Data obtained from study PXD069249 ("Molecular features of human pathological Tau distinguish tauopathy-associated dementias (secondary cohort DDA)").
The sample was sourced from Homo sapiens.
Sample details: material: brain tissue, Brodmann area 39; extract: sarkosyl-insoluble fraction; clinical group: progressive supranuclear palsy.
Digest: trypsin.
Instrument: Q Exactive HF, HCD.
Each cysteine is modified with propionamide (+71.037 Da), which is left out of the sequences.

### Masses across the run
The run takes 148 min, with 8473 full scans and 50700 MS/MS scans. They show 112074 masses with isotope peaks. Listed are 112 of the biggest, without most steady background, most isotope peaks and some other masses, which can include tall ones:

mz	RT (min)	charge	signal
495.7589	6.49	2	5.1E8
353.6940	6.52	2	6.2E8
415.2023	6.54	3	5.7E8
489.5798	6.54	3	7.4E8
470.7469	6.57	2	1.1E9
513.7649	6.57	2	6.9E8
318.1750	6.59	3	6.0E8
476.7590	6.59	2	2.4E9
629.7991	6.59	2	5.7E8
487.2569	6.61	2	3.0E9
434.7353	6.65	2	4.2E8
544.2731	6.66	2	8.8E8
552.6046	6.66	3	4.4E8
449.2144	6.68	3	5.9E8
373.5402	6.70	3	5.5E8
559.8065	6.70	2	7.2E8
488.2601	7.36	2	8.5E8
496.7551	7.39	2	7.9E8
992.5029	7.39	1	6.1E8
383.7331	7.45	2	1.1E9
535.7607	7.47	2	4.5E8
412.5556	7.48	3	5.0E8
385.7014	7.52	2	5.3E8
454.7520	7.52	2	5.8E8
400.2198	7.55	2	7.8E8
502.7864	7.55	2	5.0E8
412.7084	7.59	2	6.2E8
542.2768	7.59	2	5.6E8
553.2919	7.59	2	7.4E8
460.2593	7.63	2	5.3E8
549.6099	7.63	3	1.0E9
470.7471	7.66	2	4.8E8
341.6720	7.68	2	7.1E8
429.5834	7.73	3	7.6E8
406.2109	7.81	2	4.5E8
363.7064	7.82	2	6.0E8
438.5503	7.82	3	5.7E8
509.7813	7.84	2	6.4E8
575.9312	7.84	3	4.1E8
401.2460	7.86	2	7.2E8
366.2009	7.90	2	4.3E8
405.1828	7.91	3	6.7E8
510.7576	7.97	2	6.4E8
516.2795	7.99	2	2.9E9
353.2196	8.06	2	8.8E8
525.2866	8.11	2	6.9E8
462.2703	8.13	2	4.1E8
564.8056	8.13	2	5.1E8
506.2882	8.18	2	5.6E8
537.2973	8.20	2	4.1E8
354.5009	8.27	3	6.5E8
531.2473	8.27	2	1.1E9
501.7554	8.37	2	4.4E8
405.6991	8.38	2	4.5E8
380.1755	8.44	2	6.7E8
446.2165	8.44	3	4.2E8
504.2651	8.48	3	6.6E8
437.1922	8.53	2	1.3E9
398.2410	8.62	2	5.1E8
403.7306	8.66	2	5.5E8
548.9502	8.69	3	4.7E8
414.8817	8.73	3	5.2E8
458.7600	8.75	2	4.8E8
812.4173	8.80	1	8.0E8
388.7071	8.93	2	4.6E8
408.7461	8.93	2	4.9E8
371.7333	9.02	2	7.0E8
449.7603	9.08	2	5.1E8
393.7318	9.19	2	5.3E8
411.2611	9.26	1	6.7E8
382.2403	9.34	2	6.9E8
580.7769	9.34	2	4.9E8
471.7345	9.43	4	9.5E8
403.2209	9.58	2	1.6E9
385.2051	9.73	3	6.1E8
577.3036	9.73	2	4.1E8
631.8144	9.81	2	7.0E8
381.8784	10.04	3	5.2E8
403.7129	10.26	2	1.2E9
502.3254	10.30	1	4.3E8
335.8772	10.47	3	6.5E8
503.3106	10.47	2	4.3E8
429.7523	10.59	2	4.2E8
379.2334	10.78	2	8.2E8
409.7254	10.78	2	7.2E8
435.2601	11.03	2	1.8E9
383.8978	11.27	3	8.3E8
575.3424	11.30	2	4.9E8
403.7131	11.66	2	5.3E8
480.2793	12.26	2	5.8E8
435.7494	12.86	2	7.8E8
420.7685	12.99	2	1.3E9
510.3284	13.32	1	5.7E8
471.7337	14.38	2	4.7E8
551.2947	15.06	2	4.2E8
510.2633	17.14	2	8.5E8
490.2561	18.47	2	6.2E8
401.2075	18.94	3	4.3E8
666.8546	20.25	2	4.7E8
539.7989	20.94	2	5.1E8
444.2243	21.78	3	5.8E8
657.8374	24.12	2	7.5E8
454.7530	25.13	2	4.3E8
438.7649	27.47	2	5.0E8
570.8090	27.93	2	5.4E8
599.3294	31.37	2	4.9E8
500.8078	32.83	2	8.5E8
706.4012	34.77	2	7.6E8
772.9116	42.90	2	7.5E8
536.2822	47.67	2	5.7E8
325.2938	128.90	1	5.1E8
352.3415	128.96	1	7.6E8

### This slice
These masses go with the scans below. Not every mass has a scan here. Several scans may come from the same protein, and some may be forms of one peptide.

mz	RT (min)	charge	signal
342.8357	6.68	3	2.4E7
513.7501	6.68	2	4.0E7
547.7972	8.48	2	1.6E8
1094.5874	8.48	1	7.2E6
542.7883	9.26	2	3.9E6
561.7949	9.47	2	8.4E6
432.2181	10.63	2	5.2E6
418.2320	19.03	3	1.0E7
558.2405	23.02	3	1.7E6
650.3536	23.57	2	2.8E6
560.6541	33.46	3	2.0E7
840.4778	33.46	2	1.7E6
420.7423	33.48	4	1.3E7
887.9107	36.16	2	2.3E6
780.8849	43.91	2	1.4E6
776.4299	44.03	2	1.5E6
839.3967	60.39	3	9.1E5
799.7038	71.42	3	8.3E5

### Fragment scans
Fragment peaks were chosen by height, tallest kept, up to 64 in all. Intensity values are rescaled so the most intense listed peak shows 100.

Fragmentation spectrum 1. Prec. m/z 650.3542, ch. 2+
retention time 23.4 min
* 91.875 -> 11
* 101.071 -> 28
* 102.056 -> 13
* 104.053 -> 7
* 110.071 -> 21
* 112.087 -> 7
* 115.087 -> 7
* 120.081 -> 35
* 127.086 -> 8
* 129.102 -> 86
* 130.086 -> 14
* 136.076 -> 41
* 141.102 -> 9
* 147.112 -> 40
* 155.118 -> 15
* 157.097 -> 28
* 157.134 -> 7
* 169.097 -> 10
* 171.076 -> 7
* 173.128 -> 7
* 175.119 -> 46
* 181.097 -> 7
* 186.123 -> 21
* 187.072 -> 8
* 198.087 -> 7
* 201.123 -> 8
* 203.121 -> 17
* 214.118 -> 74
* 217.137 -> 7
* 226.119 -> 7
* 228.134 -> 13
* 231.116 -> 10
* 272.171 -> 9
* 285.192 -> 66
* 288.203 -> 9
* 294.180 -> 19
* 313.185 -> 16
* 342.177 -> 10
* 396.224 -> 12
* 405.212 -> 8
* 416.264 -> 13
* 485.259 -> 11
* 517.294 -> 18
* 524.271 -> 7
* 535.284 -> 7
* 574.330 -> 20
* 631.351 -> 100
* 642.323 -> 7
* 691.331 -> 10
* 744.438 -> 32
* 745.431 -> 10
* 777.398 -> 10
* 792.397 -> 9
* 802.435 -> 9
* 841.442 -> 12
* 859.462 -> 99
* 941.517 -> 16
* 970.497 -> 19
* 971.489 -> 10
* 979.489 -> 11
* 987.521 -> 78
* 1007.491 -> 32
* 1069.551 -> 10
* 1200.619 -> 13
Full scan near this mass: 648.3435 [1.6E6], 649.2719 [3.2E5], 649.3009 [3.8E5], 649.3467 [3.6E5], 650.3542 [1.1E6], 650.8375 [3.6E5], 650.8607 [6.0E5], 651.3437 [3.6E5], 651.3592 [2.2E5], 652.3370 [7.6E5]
Assignments: 175.119 = y_1 +R, 744.438 = y_5, 859.462 = y_6 +D, 228.134 = b_2 +QV, 841.442 = b_7, 485.259 = b_8++ +Q, 101.071 = a_1, 112.087 = imm(R-NH3)
Candidate peptides: {"QVGRDWVQRR": 0.95}
Source protein: Cholesterol 24-hydroxylase (CYP46A1, Q9Y6A2)

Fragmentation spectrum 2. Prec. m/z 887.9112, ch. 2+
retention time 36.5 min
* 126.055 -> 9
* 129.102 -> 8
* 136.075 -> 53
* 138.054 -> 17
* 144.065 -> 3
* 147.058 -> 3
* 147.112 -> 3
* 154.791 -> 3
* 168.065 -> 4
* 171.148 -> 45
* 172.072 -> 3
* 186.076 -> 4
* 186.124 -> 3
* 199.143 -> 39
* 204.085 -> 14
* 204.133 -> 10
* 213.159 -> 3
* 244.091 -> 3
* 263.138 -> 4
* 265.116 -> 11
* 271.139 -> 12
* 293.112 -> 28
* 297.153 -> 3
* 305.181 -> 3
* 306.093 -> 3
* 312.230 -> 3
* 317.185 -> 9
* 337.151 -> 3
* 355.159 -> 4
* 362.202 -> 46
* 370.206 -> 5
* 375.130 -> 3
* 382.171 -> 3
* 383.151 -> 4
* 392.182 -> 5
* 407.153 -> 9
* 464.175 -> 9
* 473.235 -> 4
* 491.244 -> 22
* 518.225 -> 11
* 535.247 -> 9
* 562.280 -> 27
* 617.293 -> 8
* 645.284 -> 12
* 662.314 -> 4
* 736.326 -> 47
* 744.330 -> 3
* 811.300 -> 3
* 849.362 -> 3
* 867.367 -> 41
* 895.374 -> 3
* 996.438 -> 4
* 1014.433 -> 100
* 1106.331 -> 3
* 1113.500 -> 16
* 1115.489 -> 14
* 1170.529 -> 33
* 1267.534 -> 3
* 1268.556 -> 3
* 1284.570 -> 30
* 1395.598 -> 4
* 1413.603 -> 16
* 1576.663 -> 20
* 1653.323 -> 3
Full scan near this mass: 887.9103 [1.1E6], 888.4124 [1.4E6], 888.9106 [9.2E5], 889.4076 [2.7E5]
Assignments: 147.112 = y_1 +K, 204.133 = y_2 +G, 305.181 = y_3 +T, 562.280 = y_6 +AEG, 736.326 = y_7 +C, 867.367 = y_8 +M, 1014.433 = y_9 +F, 1113.500 = y_10 +V, 1170.529 = y_11 +G, 1576.663 = y_14 +YEN, 199.143 = b_2 +VV, 362.202 = b_3 +Y, 491.244 = b_4 +E, 662.314 = b_6 +NG, 1284.570 = b_11, 1413.603 = b_12 +E, 129.102 = y_1-H2O, 186.124 = y_2-H2O, 849.362 = y_8-H2O, 473.235 = b_4-H2O, 645.284 = b_6-NH3, 1267.534 = b_11-NH3, 1395.598 = b_12-H2O, 171.148 = a_2, 172.072 = int. NG, 244.091 = int. EN, 263.138 = int. VY, 265.116 = int. YE-CO, 271.139 = int. NGV, 293.112 = int. YE, 306.093 = int. MC, 375.130 = int. CAE, 392.182 = int. VYE, 407.153 = int. YEN, 464.175 = int. YENG, 136.075 = imm(Y)
Candidate peptides: {"VVYENGVFMCAEGTGK": 0.99}
Source protein: Dihydropyrimidinase-related protein 5 (DPYSL5, Q9BPU6)

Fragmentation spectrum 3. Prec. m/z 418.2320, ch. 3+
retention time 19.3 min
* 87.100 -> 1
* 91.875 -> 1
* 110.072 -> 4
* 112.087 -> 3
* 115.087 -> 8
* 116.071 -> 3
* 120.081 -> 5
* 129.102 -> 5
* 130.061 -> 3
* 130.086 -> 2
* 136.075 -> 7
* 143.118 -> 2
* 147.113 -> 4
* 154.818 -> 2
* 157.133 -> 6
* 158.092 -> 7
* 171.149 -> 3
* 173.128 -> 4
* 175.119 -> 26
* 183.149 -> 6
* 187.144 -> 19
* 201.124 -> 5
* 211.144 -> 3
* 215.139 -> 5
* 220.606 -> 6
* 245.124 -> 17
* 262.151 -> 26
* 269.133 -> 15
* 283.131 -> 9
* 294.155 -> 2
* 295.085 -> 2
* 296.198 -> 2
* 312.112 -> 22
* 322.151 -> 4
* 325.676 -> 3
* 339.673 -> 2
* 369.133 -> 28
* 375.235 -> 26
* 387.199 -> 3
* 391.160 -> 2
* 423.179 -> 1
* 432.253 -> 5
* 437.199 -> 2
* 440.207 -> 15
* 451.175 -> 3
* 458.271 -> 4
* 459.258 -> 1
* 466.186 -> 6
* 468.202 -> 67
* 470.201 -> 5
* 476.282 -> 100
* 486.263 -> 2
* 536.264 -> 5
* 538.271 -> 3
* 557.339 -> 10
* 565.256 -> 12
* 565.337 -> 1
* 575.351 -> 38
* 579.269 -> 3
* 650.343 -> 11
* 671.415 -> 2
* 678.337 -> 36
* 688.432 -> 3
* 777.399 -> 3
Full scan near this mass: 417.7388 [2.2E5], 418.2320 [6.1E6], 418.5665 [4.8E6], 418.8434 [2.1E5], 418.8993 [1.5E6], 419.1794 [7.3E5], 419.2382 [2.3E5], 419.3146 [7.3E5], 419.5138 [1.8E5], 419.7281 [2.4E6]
Assignments: 175.119 = y_1 +R, 262.151 = y_2 +S, 375.235 = y_3 +I, 476.282 = y_4 +T, 575.351 = y_5 +V, 688.432 = y_6 +L, 312.112 = b_2 +CH, 369.133 = b_3 +G, 468.202 = b_4 +V, 565.256 = b_5 +P, 283.131 = b_5++, 678.337 = b_6 +L, 339.673 = b_6++, 158.092 = y_1-NH3, 245.124 = y_2-NH3, 458.271 = y_4-H2O, 459.258 = y_4-NH3, 557.339 = y_5-H2O, 671.415 = y_6-NH3, 440.207 = a_4, 650.343 = a_6, 173.128 = int. VT-CO, 183.149 = int. PL-CO, 187.144 = int. TI-CO, 201.124 = int. VT, 211.144 = int. PL, 215.139 = int. TI, 294.155 = int. HGV, 110.072 = imm(H), 112.087 = imm(R-NH3)
Candidate peptides: {"CHGVPLVTISR": 0.99}
Source protein: Dihydropyrimidinase-related protein 5 (DPYSL5, Q9BPU6) (or a close relative)

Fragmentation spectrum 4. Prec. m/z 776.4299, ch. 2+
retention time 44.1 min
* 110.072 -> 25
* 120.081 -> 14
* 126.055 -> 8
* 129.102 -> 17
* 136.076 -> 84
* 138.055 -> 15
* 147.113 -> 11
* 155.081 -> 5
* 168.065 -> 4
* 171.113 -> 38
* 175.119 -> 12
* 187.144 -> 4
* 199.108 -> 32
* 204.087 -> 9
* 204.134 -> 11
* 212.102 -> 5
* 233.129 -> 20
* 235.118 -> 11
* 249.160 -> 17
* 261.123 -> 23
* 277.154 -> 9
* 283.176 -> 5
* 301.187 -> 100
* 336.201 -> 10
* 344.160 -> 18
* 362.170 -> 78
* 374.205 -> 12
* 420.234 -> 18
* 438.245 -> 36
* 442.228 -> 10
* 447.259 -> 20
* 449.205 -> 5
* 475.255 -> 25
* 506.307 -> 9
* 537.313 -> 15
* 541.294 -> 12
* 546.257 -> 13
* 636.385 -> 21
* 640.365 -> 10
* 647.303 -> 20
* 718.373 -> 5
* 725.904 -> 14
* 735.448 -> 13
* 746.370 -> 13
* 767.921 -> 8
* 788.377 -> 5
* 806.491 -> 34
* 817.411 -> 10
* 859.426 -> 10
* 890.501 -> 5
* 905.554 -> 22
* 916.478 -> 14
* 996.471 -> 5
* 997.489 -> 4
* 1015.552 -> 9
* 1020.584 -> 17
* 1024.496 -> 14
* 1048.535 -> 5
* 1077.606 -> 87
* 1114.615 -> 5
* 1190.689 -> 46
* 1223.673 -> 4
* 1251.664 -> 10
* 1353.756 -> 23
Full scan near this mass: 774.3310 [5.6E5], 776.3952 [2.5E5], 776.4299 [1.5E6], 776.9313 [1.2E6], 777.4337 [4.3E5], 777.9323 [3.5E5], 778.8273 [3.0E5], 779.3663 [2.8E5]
Assignments: 147.113 = y_1 +K, 204.134 = y_2 +G, 301.187 = y_3 +P, 438.245 = y_4 +H, 537.313 = y_5 +V, 636.385 = y_6 +V, 735.448 = y_7 +V, 806.491 = y_8 +A, 905.554 = y_9 +V, 1020.584 = y_10 +D, 1077.606 = y_11 +G, 1190.689 = y_12 +L, 1353.756 = y_13 +Y, 725.904 = y_14++ +P, 199.108 = b_2 +TP, 362.170 = b_3 +Y, 475.255 = b_4 +L, 647.303 = b_6 +GD, 746.370 = b_7 +V, 817.411 = b_8 +A, 916.478 = b_9 +V, 1015.552 = b_10 +V, 1114.615 = b_11 +V, 1251.664 = b_12 +H, 129.102 = y_1-H2O, 283.176 = y_3-H2O, 420.234 = y_4-H2O, 344.160 = b_3-H2O, 171.113 = a_2, 447.259 = a_4, 718.373 = a_7, 1223.673 = a_12, 767.921 = precursor-NH3++, 155.081 = int. PG, 233.129 = int. PY-CO, 235.118 = int. HP, 249.160 = int. YL-CO, 261.123 = int. PY, 277.154 = int. YL, 336.201 = int. VVH, 374.205 = int. PYL, 449.205 = int. YLGD, 546.257 = int. PYLGD, 110.072 = imm(H), 136.076 = imm(Y)
Candidate peptides: {"TPYLGDVAVVVHPGK": 0.99}
Source protein: Dihydropyrimidinase-related protein 5 (DPYSL5, Q9BPU6)

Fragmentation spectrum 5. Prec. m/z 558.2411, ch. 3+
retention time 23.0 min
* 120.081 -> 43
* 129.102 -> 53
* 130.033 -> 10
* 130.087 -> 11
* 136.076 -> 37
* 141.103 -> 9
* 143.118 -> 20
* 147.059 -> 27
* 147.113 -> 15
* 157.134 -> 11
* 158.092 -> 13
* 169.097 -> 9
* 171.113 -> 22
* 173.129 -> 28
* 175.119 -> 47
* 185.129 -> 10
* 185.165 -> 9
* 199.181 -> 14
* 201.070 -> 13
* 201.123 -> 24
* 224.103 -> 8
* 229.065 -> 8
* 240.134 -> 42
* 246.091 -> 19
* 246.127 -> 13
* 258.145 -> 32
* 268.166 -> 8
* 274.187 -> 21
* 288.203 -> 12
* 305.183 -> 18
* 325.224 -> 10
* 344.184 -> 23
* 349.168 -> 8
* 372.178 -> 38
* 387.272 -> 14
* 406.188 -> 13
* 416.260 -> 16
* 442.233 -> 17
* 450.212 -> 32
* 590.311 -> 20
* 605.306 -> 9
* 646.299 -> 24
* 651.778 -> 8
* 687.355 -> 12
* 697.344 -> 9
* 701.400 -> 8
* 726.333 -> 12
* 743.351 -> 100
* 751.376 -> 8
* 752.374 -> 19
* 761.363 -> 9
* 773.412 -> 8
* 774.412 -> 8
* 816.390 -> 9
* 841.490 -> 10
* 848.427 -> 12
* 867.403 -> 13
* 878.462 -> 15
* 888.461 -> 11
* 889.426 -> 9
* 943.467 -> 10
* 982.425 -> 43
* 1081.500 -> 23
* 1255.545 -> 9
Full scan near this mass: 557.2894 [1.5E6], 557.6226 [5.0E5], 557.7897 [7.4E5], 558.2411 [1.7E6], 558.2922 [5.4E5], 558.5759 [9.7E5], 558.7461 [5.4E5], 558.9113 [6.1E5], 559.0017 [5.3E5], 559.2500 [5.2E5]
Assignments: 147.113 = y_1 +K, 305.183 = y_3 +GT, 605.306 = y_5 +YH, 752.374 = y_6 +F, 867.403 = y_7 +D, 982.425 = y_8 +D, 1081.500 = y_9 +V, 1255.545 = y_10 +C, 246.091 = b_2 +MN, 129.102 = y_1-H2O, 130.087 = y_1-NH3, 229.065 = b_2-NH3, 120.081 = imm(F), 136.076 = imm(Y)
Candidate peptides: {"MNATCVDDFYHGTK": 0.99}
Source protein: Dihydropyrimidinase-related protein 5 (DPYSL5, Q9BPU6)

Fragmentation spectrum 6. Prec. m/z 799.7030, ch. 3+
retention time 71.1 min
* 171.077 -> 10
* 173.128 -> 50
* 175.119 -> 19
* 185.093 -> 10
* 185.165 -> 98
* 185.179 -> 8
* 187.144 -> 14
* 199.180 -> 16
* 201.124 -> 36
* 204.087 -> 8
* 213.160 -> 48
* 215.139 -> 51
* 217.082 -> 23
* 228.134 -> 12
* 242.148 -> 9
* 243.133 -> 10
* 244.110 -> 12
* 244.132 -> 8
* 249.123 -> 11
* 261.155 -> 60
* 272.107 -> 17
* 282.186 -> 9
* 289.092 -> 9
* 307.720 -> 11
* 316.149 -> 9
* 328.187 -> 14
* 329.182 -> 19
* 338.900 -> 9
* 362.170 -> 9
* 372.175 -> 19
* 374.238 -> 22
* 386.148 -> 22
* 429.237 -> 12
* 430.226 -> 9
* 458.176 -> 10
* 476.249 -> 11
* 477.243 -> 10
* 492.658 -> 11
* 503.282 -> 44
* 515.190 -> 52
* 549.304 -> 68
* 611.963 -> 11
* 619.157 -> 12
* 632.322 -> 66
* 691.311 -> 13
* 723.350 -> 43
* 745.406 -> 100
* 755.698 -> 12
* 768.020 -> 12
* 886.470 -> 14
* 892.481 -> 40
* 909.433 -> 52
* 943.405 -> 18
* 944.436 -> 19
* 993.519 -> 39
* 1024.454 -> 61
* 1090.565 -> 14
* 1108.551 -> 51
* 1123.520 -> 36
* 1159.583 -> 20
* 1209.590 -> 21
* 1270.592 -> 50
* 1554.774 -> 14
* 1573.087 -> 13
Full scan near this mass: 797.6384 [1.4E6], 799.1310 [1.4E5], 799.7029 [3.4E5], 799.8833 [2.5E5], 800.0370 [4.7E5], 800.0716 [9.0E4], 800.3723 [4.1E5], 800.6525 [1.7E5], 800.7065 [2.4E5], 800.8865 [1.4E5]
Assignments: 261.155 = y_2 +NK, 374.238 = y_3 +I, 503.282 = y_4 +E, 632.322 = y_5 +E, 745.406 = y_6 +L, 892.481 = y_7 +F, 993.519 = y_8 +T, 1108.551 = y_9 +D, 1209.590 = y_10 +T, 213.160 = b_2 +IV, 328.187 = b_3 +D, 429.237 = b_4 +T, 943.405 = b_8, 244.132 = y_2-NH3, 185.165 = a_2, 316.149 = int. VDT, 372.175 = int. LEE, 386.148 = int. PCN, 515.190 = int. PCNE
Candidate peptides: {"IVDTPCNEMNTDTFLEEINK": 0.99}
Source protein: Probable aminopeptidase NPEPL1 (NPEPL1, Q8NDH3)
Probable co-eluting peptide: SIQFVDWCPTGFK (2+, m/z 799.89): 201.124 = b_2, 329.182 = b_3, 476.249 = b_4, 549.304 = y_5, 723.350 = y_6, 1024.454 = y_8, 1123.520 = y_9, 1270.592 = y_10

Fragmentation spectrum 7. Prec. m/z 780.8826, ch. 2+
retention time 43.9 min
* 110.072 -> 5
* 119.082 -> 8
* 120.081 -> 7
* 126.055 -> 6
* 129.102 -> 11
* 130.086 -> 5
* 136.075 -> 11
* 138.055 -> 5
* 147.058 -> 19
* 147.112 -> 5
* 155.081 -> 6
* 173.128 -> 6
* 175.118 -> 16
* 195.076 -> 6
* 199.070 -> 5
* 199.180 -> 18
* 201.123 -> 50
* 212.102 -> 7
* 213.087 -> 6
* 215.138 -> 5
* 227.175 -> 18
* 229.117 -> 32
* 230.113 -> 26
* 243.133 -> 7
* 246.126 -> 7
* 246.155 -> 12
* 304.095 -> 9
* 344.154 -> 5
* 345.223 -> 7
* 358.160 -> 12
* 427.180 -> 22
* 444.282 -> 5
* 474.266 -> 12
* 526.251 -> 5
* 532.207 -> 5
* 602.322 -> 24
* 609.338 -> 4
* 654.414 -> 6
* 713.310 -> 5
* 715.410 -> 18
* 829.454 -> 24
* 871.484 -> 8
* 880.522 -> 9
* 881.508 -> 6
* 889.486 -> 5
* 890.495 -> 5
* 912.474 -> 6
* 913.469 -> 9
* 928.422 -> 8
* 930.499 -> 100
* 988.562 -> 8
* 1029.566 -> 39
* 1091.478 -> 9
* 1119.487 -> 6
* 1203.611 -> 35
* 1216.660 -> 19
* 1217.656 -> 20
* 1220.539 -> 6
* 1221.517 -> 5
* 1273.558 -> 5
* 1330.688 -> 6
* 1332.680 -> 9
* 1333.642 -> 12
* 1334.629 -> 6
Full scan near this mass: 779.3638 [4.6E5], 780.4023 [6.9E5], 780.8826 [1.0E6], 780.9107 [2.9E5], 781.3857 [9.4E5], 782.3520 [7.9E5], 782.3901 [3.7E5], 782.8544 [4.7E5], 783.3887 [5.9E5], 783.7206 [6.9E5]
Assignments: 175.118 = y_1 +R, 246.155 = y_2 +A, 345.223 = y_3 +V, 474.266 = y_4 +E, 602.322 = y_5 +Q, 715.410 = y_6 +L, 829.454 = y_7 +N, 930.499 = y_8 +T, 1029.566 = y_9 +V, 1203.611 = y_10 +C, 229.117 = b_2 +DL, 358.160 = b_3 +E, 532.207 = b_4 +C, 913.469 = y_8-NH3, 201.123 = a_2, 215.138 = int. LE-CO, 243.133 = int. LE, 304.095 = int. EC
Candidate peptides: {"DLECVTNLQEVAR": 0.90}
Source protein: Lysosomal protective protein (CTSA, P10619)

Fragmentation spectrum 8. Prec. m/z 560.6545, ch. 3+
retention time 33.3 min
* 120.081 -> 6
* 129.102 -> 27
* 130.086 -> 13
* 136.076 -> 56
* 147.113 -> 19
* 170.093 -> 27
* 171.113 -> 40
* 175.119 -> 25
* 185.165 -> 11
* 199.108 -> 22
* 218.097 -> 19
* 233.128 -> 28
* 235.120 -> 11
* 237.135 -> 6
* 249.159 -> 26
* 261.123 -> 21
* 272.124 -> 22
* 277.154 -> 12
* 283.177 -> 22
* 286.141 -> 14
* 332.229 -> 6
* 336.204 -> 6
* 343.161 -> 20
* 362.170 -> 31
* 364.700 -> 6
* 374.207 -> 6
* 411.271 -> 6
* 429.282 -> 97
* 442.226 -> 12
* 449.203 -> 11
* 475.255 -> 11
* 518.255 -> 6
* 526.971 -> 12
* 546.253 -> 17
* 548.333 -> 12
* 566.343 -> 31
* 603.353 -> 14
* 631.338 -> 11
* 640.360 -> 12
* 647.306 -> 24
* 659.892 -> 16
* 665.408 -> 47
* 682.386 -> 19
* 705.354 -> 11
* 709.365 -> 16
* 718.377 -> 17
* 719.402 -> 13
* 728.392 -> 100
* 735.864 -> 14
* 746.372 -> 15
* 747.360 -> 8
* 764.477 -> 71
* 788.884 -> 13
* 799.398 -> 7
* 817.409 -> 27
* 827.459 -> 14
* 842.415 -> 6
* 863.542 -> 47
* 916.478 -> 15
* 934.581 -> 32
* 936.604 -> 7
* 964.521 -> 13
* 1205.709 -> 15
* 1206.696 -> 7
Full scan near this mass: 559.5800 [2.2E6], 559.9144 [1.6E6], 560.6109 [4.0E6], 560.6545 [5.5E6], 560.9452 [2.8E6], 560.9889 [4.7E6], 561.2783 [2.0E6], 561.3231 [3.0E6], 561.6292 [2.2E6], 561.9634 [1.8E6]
Relative to scan 4, this peptide measures about 128.10 Da heavier. Shared peaks include that scan's b_2, b_3, b_4, b_6, b_7, b_8, b_9 and y_1. Moved by the same mass: scan 4's y_2 to 332.229 (y_3 here), y_3 to 429.282 (y_4 here), y_4 to 566.343 (y_5 here), y_5 to 665.408 (y_6 here), y_6 to 764.477 (y_7 here).
Assignments: 147.113 = y_1 +K, 332.229 = y_3 +GK, 429.282 = y_4 +P, 566.343 = y_5 +H, 665.408 = y_6 +V, 764.477 = y_7 +V, 863.542 = y_8 +V, 934.581 = y_9 +A, 1205.709 = y_12 +GDV, 603.353 = y_12++, 659.892 = y_13++ +L, 526.971 = y_15+++ +PY, 199.108 = b_2 +TP, 362.170 = b_3 +Y, 475.255 = b_4 +L, 647.306 = b_6 +GD, 746.372 = b_7 +V, 817.409 = b_8 +A, 916.478 = b_9 +V, 129.102 = y_1-H2O, 130.086 = y_1-NH3, 411.271 = y_4-H2O, 799.398 = b_8-H2O, 171.113 = a_2, 718.377 = a_7, 233.128 = int. PY-CO, 235.120 = int. HP, 237.135 = int. VH, 249.159 = int. YL-CO, 261.123 = int. PY, 272.124 = int. GDV, 277.154 = int. YL, 283.177 = int. PGK, 286.141 = int. LGD, 336.204 = int. VVH, 343.161 = int. GDVA, 374.207 = int. PYL, 449.203 = int. YLGD, 546.253 = int. PYLGD, 136.076 = imm(Y)
Candidate peptides: {"TPYLGDVAVVVHPGKK": 0.99}
Source protein: Dihydropyrimidinase-related protein 5 (DPYSL5, Q9BPU6)

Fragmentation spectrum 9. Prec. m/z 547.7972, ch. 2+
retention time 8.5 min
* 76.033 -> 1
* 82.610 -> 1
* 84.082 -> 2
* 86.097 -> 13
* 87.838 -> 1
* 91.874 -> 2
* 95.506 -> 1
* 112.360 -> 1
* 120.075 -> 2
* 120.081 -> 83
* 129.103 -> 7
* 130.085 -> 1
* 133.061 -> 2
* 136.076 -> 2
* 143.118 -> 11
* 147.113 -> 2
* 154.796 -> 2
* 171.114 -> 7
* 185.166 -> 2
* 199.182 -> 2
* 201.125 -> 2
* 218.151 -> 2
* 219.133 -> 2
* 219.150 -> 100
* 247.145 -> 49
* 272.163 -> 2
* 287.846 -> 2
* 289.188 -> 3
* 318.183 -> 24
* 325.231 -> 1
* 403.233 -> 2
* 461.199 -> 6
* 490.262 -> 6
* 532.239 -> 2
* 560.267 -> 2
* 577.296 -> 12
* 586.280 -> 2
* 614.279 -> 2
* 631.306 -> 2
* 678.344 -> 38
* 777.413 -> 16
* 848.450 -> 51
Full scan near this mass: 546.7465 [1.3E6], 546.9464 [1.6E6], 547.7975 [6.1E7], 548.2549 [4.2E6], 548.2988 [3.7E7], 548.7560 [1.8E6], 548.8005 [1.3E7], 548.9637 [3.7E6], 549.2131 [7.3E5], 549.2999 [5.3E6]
Assignments: 147.113 = y_1 +K, 218.151 = y_2 +A, 289.188 = y_3 +A, 403.233 = y_4 +N, 490.262 = y_5 +S, 577.296 = y_6 +S, 678.344 = y_7 +T, 777.413 = y_8 +V, 848.450 = y_9 +A, 247.145 = b_2 +FV, 318.183 = b_3 +A, 129.103 = y_1-H2O, 130.085 = y_1-NH3, 201.125 = y_2-NH3, 272.163 = y_3-NH3, 560.267 = y_6-NH3, 219.150 = a_2, 143.118 = int. VA-CO, 171.114 = int. VA, 84.082 = imm(K-NH3), 120.081 = imm(F)
Candidate peptides: {"FVAVTSSNAAK": 0.99}
Source protein: Dihydropyrimidinase-related protein 5 (DPYSL5, Q9BPU6)

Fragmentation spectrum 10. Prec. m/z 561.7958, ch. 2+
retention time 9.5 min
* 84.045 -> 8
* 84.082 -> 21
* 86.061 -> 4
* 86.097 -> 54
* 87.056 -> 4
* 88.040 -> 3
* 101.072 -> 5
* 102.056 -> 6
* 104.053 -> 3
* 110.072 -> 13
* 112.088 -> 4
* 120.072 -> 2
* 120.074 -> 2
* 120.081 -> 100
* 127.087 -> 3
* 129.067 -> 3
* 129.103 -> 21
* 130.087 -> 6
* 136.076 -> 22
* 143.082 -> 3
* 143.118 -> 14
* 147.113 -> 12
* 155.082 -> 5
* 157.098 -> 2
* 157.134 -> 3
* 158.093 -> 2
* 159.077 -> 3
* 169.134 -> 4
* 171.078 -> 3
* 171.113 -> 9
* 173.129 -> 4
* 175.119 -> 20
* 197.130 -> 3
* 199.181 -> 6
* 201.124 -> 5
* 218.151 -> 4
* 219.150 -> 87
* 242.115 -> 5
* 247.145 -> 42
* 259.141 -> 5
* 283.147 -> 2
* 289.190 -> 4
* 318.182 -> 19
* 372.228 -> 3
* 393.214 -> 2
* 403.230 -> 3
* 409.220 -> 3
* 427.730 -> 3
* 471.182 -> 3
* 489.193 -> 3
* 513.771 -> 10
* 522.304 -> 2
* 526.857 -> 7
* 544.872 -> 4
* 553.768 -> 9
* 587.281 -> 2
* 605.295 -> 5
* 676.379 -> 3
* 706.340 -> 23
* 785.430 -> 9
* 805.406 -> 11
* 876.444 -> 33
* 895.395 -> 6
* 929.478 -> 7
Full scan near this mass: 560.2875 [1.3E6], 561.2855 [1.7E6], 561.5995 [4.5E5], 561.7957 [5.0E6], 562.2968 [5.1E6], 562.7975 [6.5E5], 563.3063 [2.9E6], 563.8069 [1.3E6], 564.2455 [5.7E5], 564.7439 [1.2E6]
Assignments: 147.113 = y_1 +K, 218.151 = y_2 +A, 289.190 = y_3 +A, 403.230 = y_4 +N, 605.295 = y_6 +S(+27.99)S, 706.340 = y_7 +T, 805.406 = y_8 +V, 876.444 = y_9 +A, 247.145 = b_2 +FV, 318.182 = b_3 +A, 129.103 = y_1-H2O, 130.087 = y_1-NH3, 201.124 = y_2-NH3, 587.281 = y_6-H2O, 219.150 = a_2, 143.082 = int. AA, 143.118 = int. VA-CO, 171.113 = int. VA, 84.082 = imm(K-NH3), 87.056 = imm(N), 120.081 = imm(F)
Candidate peptides: {"FVAVTS(+27.99)SNAAK": 0.45, "FVAVTSS(+27.99)NAAK": 0.45}
Same sequence; the site is what is uncertain.
Source protein: Dihydropyrimidinase-related protein 5 (DPYSL5, Q9BPU6)

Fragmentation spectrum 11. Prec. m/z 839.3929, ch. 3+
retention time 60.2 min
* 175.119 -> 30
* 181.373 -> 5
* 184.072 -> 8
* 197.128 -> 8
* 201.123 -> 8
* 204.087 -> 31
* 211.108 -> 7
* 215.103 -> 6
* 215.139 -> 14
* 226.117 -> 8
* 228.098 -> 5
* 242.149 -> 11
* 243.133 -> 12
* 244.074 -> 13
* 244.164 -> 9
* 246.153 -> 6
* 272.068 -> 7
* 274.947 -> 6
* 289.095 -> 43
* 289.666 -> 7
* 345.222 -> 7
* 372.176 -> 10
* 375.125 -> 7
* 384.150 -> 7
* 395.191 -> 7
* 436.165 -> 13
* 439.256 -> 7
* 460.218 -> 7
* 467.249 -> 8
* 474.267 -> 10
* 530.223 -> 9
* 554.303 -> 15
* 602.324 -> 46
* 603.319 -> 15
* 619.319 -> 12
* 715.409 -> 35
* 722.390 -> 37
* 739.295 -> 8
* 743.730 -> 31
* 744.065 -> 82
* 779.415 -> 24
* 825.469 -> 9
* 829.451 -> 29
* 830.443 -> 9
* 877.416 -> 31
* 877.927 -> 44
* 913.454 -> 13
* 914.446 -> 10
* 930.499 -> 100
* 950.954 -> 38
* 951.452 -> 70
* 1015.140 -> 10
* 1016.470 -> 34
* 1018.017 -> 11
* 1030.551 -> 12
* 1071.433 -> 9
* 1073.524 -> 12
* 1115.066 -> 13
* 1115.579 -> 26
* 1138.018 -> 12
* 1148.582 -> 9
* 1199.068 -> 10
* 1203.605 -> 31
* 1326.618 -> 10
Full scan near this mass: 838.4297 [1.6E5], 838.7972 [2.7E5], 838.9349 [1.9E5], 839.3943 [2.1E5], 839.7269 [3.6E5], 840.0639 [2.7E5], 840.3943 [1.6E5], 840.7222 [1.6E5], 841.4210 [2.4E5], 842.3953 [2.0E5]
Against scan 7, this peptide measures about 955.41 Da heavier. The peaks in common include that scan's y_2, y_3, y_4, y_5, y_6, y_7, y_8 and y_10.
Assignments: 175.119 = y_1 +R, 246.153 = y_2 +A, 345.222 = y_3 +V, 474.267 = y_4 +E, 602.324 = y_5 +Q, 715.409 = y_6 +L, 829.451 = y_7 +N, 930.499 = y_8 +T, 1203.605 = y_10 +CV, 289.095 = b_2 +CN, 436.165 = b_3 +F, 950.954 = y_16-NH3++, 272.068 = b_2-NH3, 951.452 = y_16-NH3++ 13C
Candidate peptides: {"CNFYDNKDLECVTNLQEVAR": 0.99}
Source protein: Lysosomal protective protein (CTSA, P10619)

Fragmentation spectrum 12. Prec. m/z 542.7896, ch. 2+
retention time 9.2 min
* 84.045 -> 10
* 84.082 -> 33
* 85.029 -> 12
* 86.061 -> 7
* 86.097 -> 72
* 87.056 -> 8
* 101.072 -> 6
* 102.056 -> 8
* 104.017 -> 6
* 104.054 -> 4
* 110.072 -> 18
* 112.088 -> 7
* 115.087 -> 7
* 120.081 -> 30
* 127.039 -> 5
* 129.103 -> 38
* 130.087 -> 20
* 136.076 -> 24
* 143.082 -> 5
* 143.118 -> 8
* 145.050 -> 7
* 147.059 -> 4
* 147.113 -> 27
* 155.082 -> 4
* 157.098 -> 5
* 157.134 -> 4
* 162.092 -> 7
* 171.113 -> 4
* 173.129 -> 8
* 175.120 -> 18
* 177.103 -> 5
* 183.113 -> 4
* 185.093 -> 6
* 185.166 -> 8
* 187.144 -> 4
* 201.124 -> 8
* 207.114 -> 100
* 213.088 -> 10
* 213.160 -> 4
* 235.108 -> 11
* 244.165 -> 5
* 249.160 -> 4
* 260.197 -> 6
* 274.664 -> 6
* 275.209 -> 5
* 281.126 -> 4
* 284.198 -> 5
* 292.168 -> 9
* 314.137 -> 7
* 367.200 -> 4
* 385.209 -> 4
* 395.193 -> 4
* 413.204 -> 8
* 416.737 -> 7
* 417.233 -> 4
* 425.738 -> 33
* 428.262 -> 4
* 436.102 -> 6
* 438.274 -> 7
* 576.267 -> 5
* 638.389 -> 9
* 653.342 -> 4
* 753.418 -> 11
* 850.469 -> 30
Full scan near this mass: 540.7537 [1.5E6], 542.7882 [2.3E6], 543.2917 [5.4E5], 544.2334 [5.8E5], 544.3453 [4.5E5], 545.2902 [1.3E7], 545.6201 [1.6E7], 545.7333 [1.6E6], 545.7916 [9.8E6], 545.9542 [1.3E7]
Assignments: 147.113 = y_1 +K, 275.209 = y_2 +K, 438.274 = y_3 +Y, 638.389 = y_5 +TV, 753.418 = y_6 +D, 850.469 = y_7 +P, 425.738 = y_7++, 235.108 = b_2 +SF, 129.103 = y_1-H2O, 130.087 = y_1-NH3, 416.737 = y_7-H2O++, 207.114 = a_2, 173.129 = int. TV-CO, 183.113 = int. TV-H2O, 185.093 = int. PD-CO, 201.124 = int. TV, 213.088 = int. PD, 292.168 = int. YK, 314.137 = int. PDT, 413.204 = int. PDTV, 576.267 = int. PDTVY, 84.082 = imm(K-NH3), 120.081 = imm(F), 136.076 = imm(Y)
Candidate peptides: {"SFPDTVYKK": 0.99}
Source protein: Dihydropyrimidinase-related protein 5 (DPYSL5, Q9BPU6)

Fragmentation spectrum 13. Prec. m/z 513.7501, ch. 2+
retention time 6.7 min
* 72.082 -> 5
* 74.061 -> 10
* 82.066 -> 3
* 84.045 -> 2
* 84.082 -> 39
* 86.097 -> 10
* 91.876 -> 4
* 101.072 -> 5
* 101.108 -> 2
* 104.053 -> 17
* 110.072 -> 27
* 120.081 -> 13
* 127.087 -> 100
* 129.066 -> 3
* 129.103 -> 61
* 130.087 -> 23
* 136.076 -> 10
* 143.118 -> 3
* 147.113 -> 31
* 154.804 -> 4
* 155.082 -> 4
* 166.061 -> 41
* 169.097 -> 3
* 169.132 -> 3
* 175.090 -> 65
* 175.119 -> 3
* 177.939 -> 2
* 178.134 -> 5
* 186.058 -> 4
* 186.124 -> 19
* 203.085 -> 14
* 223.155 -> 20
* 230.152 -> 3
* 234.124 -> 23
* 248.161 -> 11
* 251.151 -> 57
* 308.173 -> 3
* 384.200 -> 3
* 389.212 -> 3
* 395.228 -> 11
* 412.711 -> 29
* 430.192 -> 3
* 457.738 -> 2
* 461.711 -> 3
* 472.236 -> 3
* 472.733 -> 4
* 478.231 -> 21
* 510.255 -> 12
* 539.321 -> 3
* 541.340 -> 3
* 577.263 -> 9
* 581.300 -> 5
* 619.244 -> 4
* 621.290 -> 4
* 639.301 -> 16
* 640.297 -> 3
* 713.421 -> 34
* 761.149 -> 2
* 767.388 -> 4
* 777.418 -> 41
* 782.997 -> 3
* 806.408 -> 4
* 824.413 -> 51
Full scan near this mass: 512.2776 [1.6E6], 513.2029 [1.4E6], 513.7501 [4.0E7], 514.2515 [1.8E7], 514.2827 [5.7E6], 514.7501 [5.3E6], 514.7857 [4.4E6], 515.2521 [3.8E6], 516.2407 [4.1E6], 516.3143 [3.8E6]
Assignments: 147.113 = y_1 +K, 248.161 = y_2 +T, 395.228 = y_3 +F, 510.255 = y_4 +D, 639.301 = y_5 +E, 767.388 = y_6 +K, 384.200 = y_6++, 824.413 = y_7 +G, 412.711 = y_7++, 478.231 = y_8++ +M, 203.085 = b_2 +AM, 129.103 = y_1-H2O, 130.087 = y_1-NH3, 230.152 = y_2-H2O, 621.290 = y_5-H2O, 806.408 = y_7-H2O, 175.090 = a_2, 430.192 = int. GKED, 74.061 = imm(T), 84.045 = imm(E-H2O), 84.082 = imm(K-NH3), 101.108 = imm(K), 104.053 = imm(M), 120.081 = imm(F)
Candidate peptides: {"AMGKEDFTK": 0.99}
Source protein: Dihydropyrimidinase-related protein 5 (DPYSL5, Q9BPU6)

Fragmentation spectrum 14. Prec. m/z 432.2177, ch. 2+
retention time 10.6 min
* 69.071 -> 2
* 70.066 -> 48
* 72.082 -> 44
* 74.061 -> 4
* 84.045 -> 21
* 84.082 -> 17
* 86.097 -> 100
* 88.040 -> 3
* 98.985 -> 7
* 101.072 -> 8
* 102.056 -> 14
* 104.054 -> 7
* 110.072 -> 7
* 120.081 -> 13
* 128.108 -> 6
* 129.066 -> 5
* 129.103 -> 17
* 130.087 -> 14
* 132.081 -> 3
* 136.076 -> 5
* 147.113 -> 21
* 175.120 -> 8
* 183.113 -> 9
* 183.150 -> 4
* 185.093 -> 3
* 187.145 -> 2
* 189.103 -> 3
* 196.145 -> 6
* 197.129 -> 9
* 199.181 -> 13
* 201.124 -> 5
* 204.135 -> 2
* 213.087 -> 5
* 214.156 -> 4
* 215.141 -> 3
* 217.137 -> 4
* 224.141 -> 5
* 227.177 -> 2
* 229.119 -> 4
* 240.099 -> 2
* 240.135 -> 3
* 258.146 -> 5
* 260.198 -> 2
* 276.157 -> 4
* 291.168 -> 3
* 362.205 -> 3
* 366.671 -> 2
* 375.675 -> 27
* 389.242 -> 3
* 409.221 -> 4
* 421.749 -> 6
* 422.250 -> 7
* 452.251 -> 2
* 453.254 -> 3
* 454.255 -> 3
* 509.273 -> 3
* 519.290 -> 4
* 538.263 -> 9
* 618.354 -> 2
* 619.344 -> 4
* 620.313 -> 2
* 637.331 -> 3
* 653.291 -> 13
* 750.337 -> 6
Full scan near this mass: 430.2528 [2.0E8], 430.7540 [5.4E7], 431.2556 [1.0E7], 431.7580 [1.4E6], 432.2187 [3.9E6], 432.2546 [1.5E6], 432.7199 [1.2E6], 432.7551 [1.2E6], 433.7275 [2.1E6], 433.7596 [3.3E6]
Assignments: 175.120 = y_1 +R, 409.221 = y_3 +SF, 538.263 = y_4 +E, 653.291 = y_5 +D, 750.337 = y_6 +P, 375.675 = y_6++, 366.671 = y_6-H2O++, 183.150 = a_2, 70.066 = imm(P), 84.045 = imm(E-H2O), 86.097 = imm(L/I), 88.040 = imm(D), 102.056 = imm(E), 120.081 = imm(F)
Candidate peptides: {"LPDESFR": 0.90, "LPDAYER": 0.05}
The fragments do not clearly separate these candidates.
Source protein: Plasma membrane calcium-transporting ATPase 2 (ATP2B2, Q01814)

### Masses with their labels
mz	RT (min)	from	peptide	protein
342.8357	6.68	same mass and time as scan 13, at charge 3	AMGKEDFTK	DPYSL5
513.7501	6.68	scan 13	AMGKEDFTK	DPYSL5
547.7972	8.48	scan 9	FVAVTSSNAAK	DPYSL5
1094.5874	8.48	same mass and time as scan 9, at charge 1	FVAVTSSNAAK	DPYSL5
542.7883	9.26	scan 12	SFPDTVYKK	DPYSL5
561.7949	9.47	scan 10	FVAVTS(+27.99)SNAAK (site uncertain)	DPYSL5
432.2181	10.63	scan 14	LPDESFR	ATP2B2
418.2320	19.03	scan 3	CHGVPLVTISR	DPYSL5 (or a close relative)
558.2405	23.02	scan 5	MNATCVDDFYHGTK	DPYSL5
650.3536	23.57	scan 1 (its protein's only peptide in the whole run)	QVGRDWVQRR	CYP46A1 (rests on one peptide)
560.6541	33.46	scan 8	TPYLGDVAVVVHPGKK	DPYSL5
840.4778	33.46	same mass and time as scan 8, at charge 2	TPYLGDVAVVVHPGKK	DPYSL5
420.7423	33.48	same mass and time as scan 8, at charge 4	TPYLGDVAVVVHPGKK	DPYSL5
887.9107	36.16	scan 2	VVYENGVFMCAEGTGK	DPYSL5
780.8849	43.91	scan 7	DLECVTNLQEVAR	CTSA
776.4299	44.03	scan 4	TPYLGDVAVVVHPGK	DPYSL5
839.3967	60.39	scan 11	CNFYDNKDLECVTNLQEVAR	CTSA
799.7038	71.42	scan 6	IVDTPCNEMNTDTFLEEINK	NPEPL1

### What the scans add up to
- Scans 2, 3, 4, 5, 8, 9, 10, 12 and 13: 8 peptides of Dihydropyrimidinase-related protein 5 (DPYSL5, Q9BPU6). These scans cover residues 74-87, 335-343, 373-383, 432-442, 445-460, 466-474 and 490-505 of its 564 residues. 1 of the peptides could also come from a close relative.
- Scans 7 and 11: 2 peptides of Lysosomal protective protein (CTSA, P10619). These scans cover residues 246-265 of its 480 residues.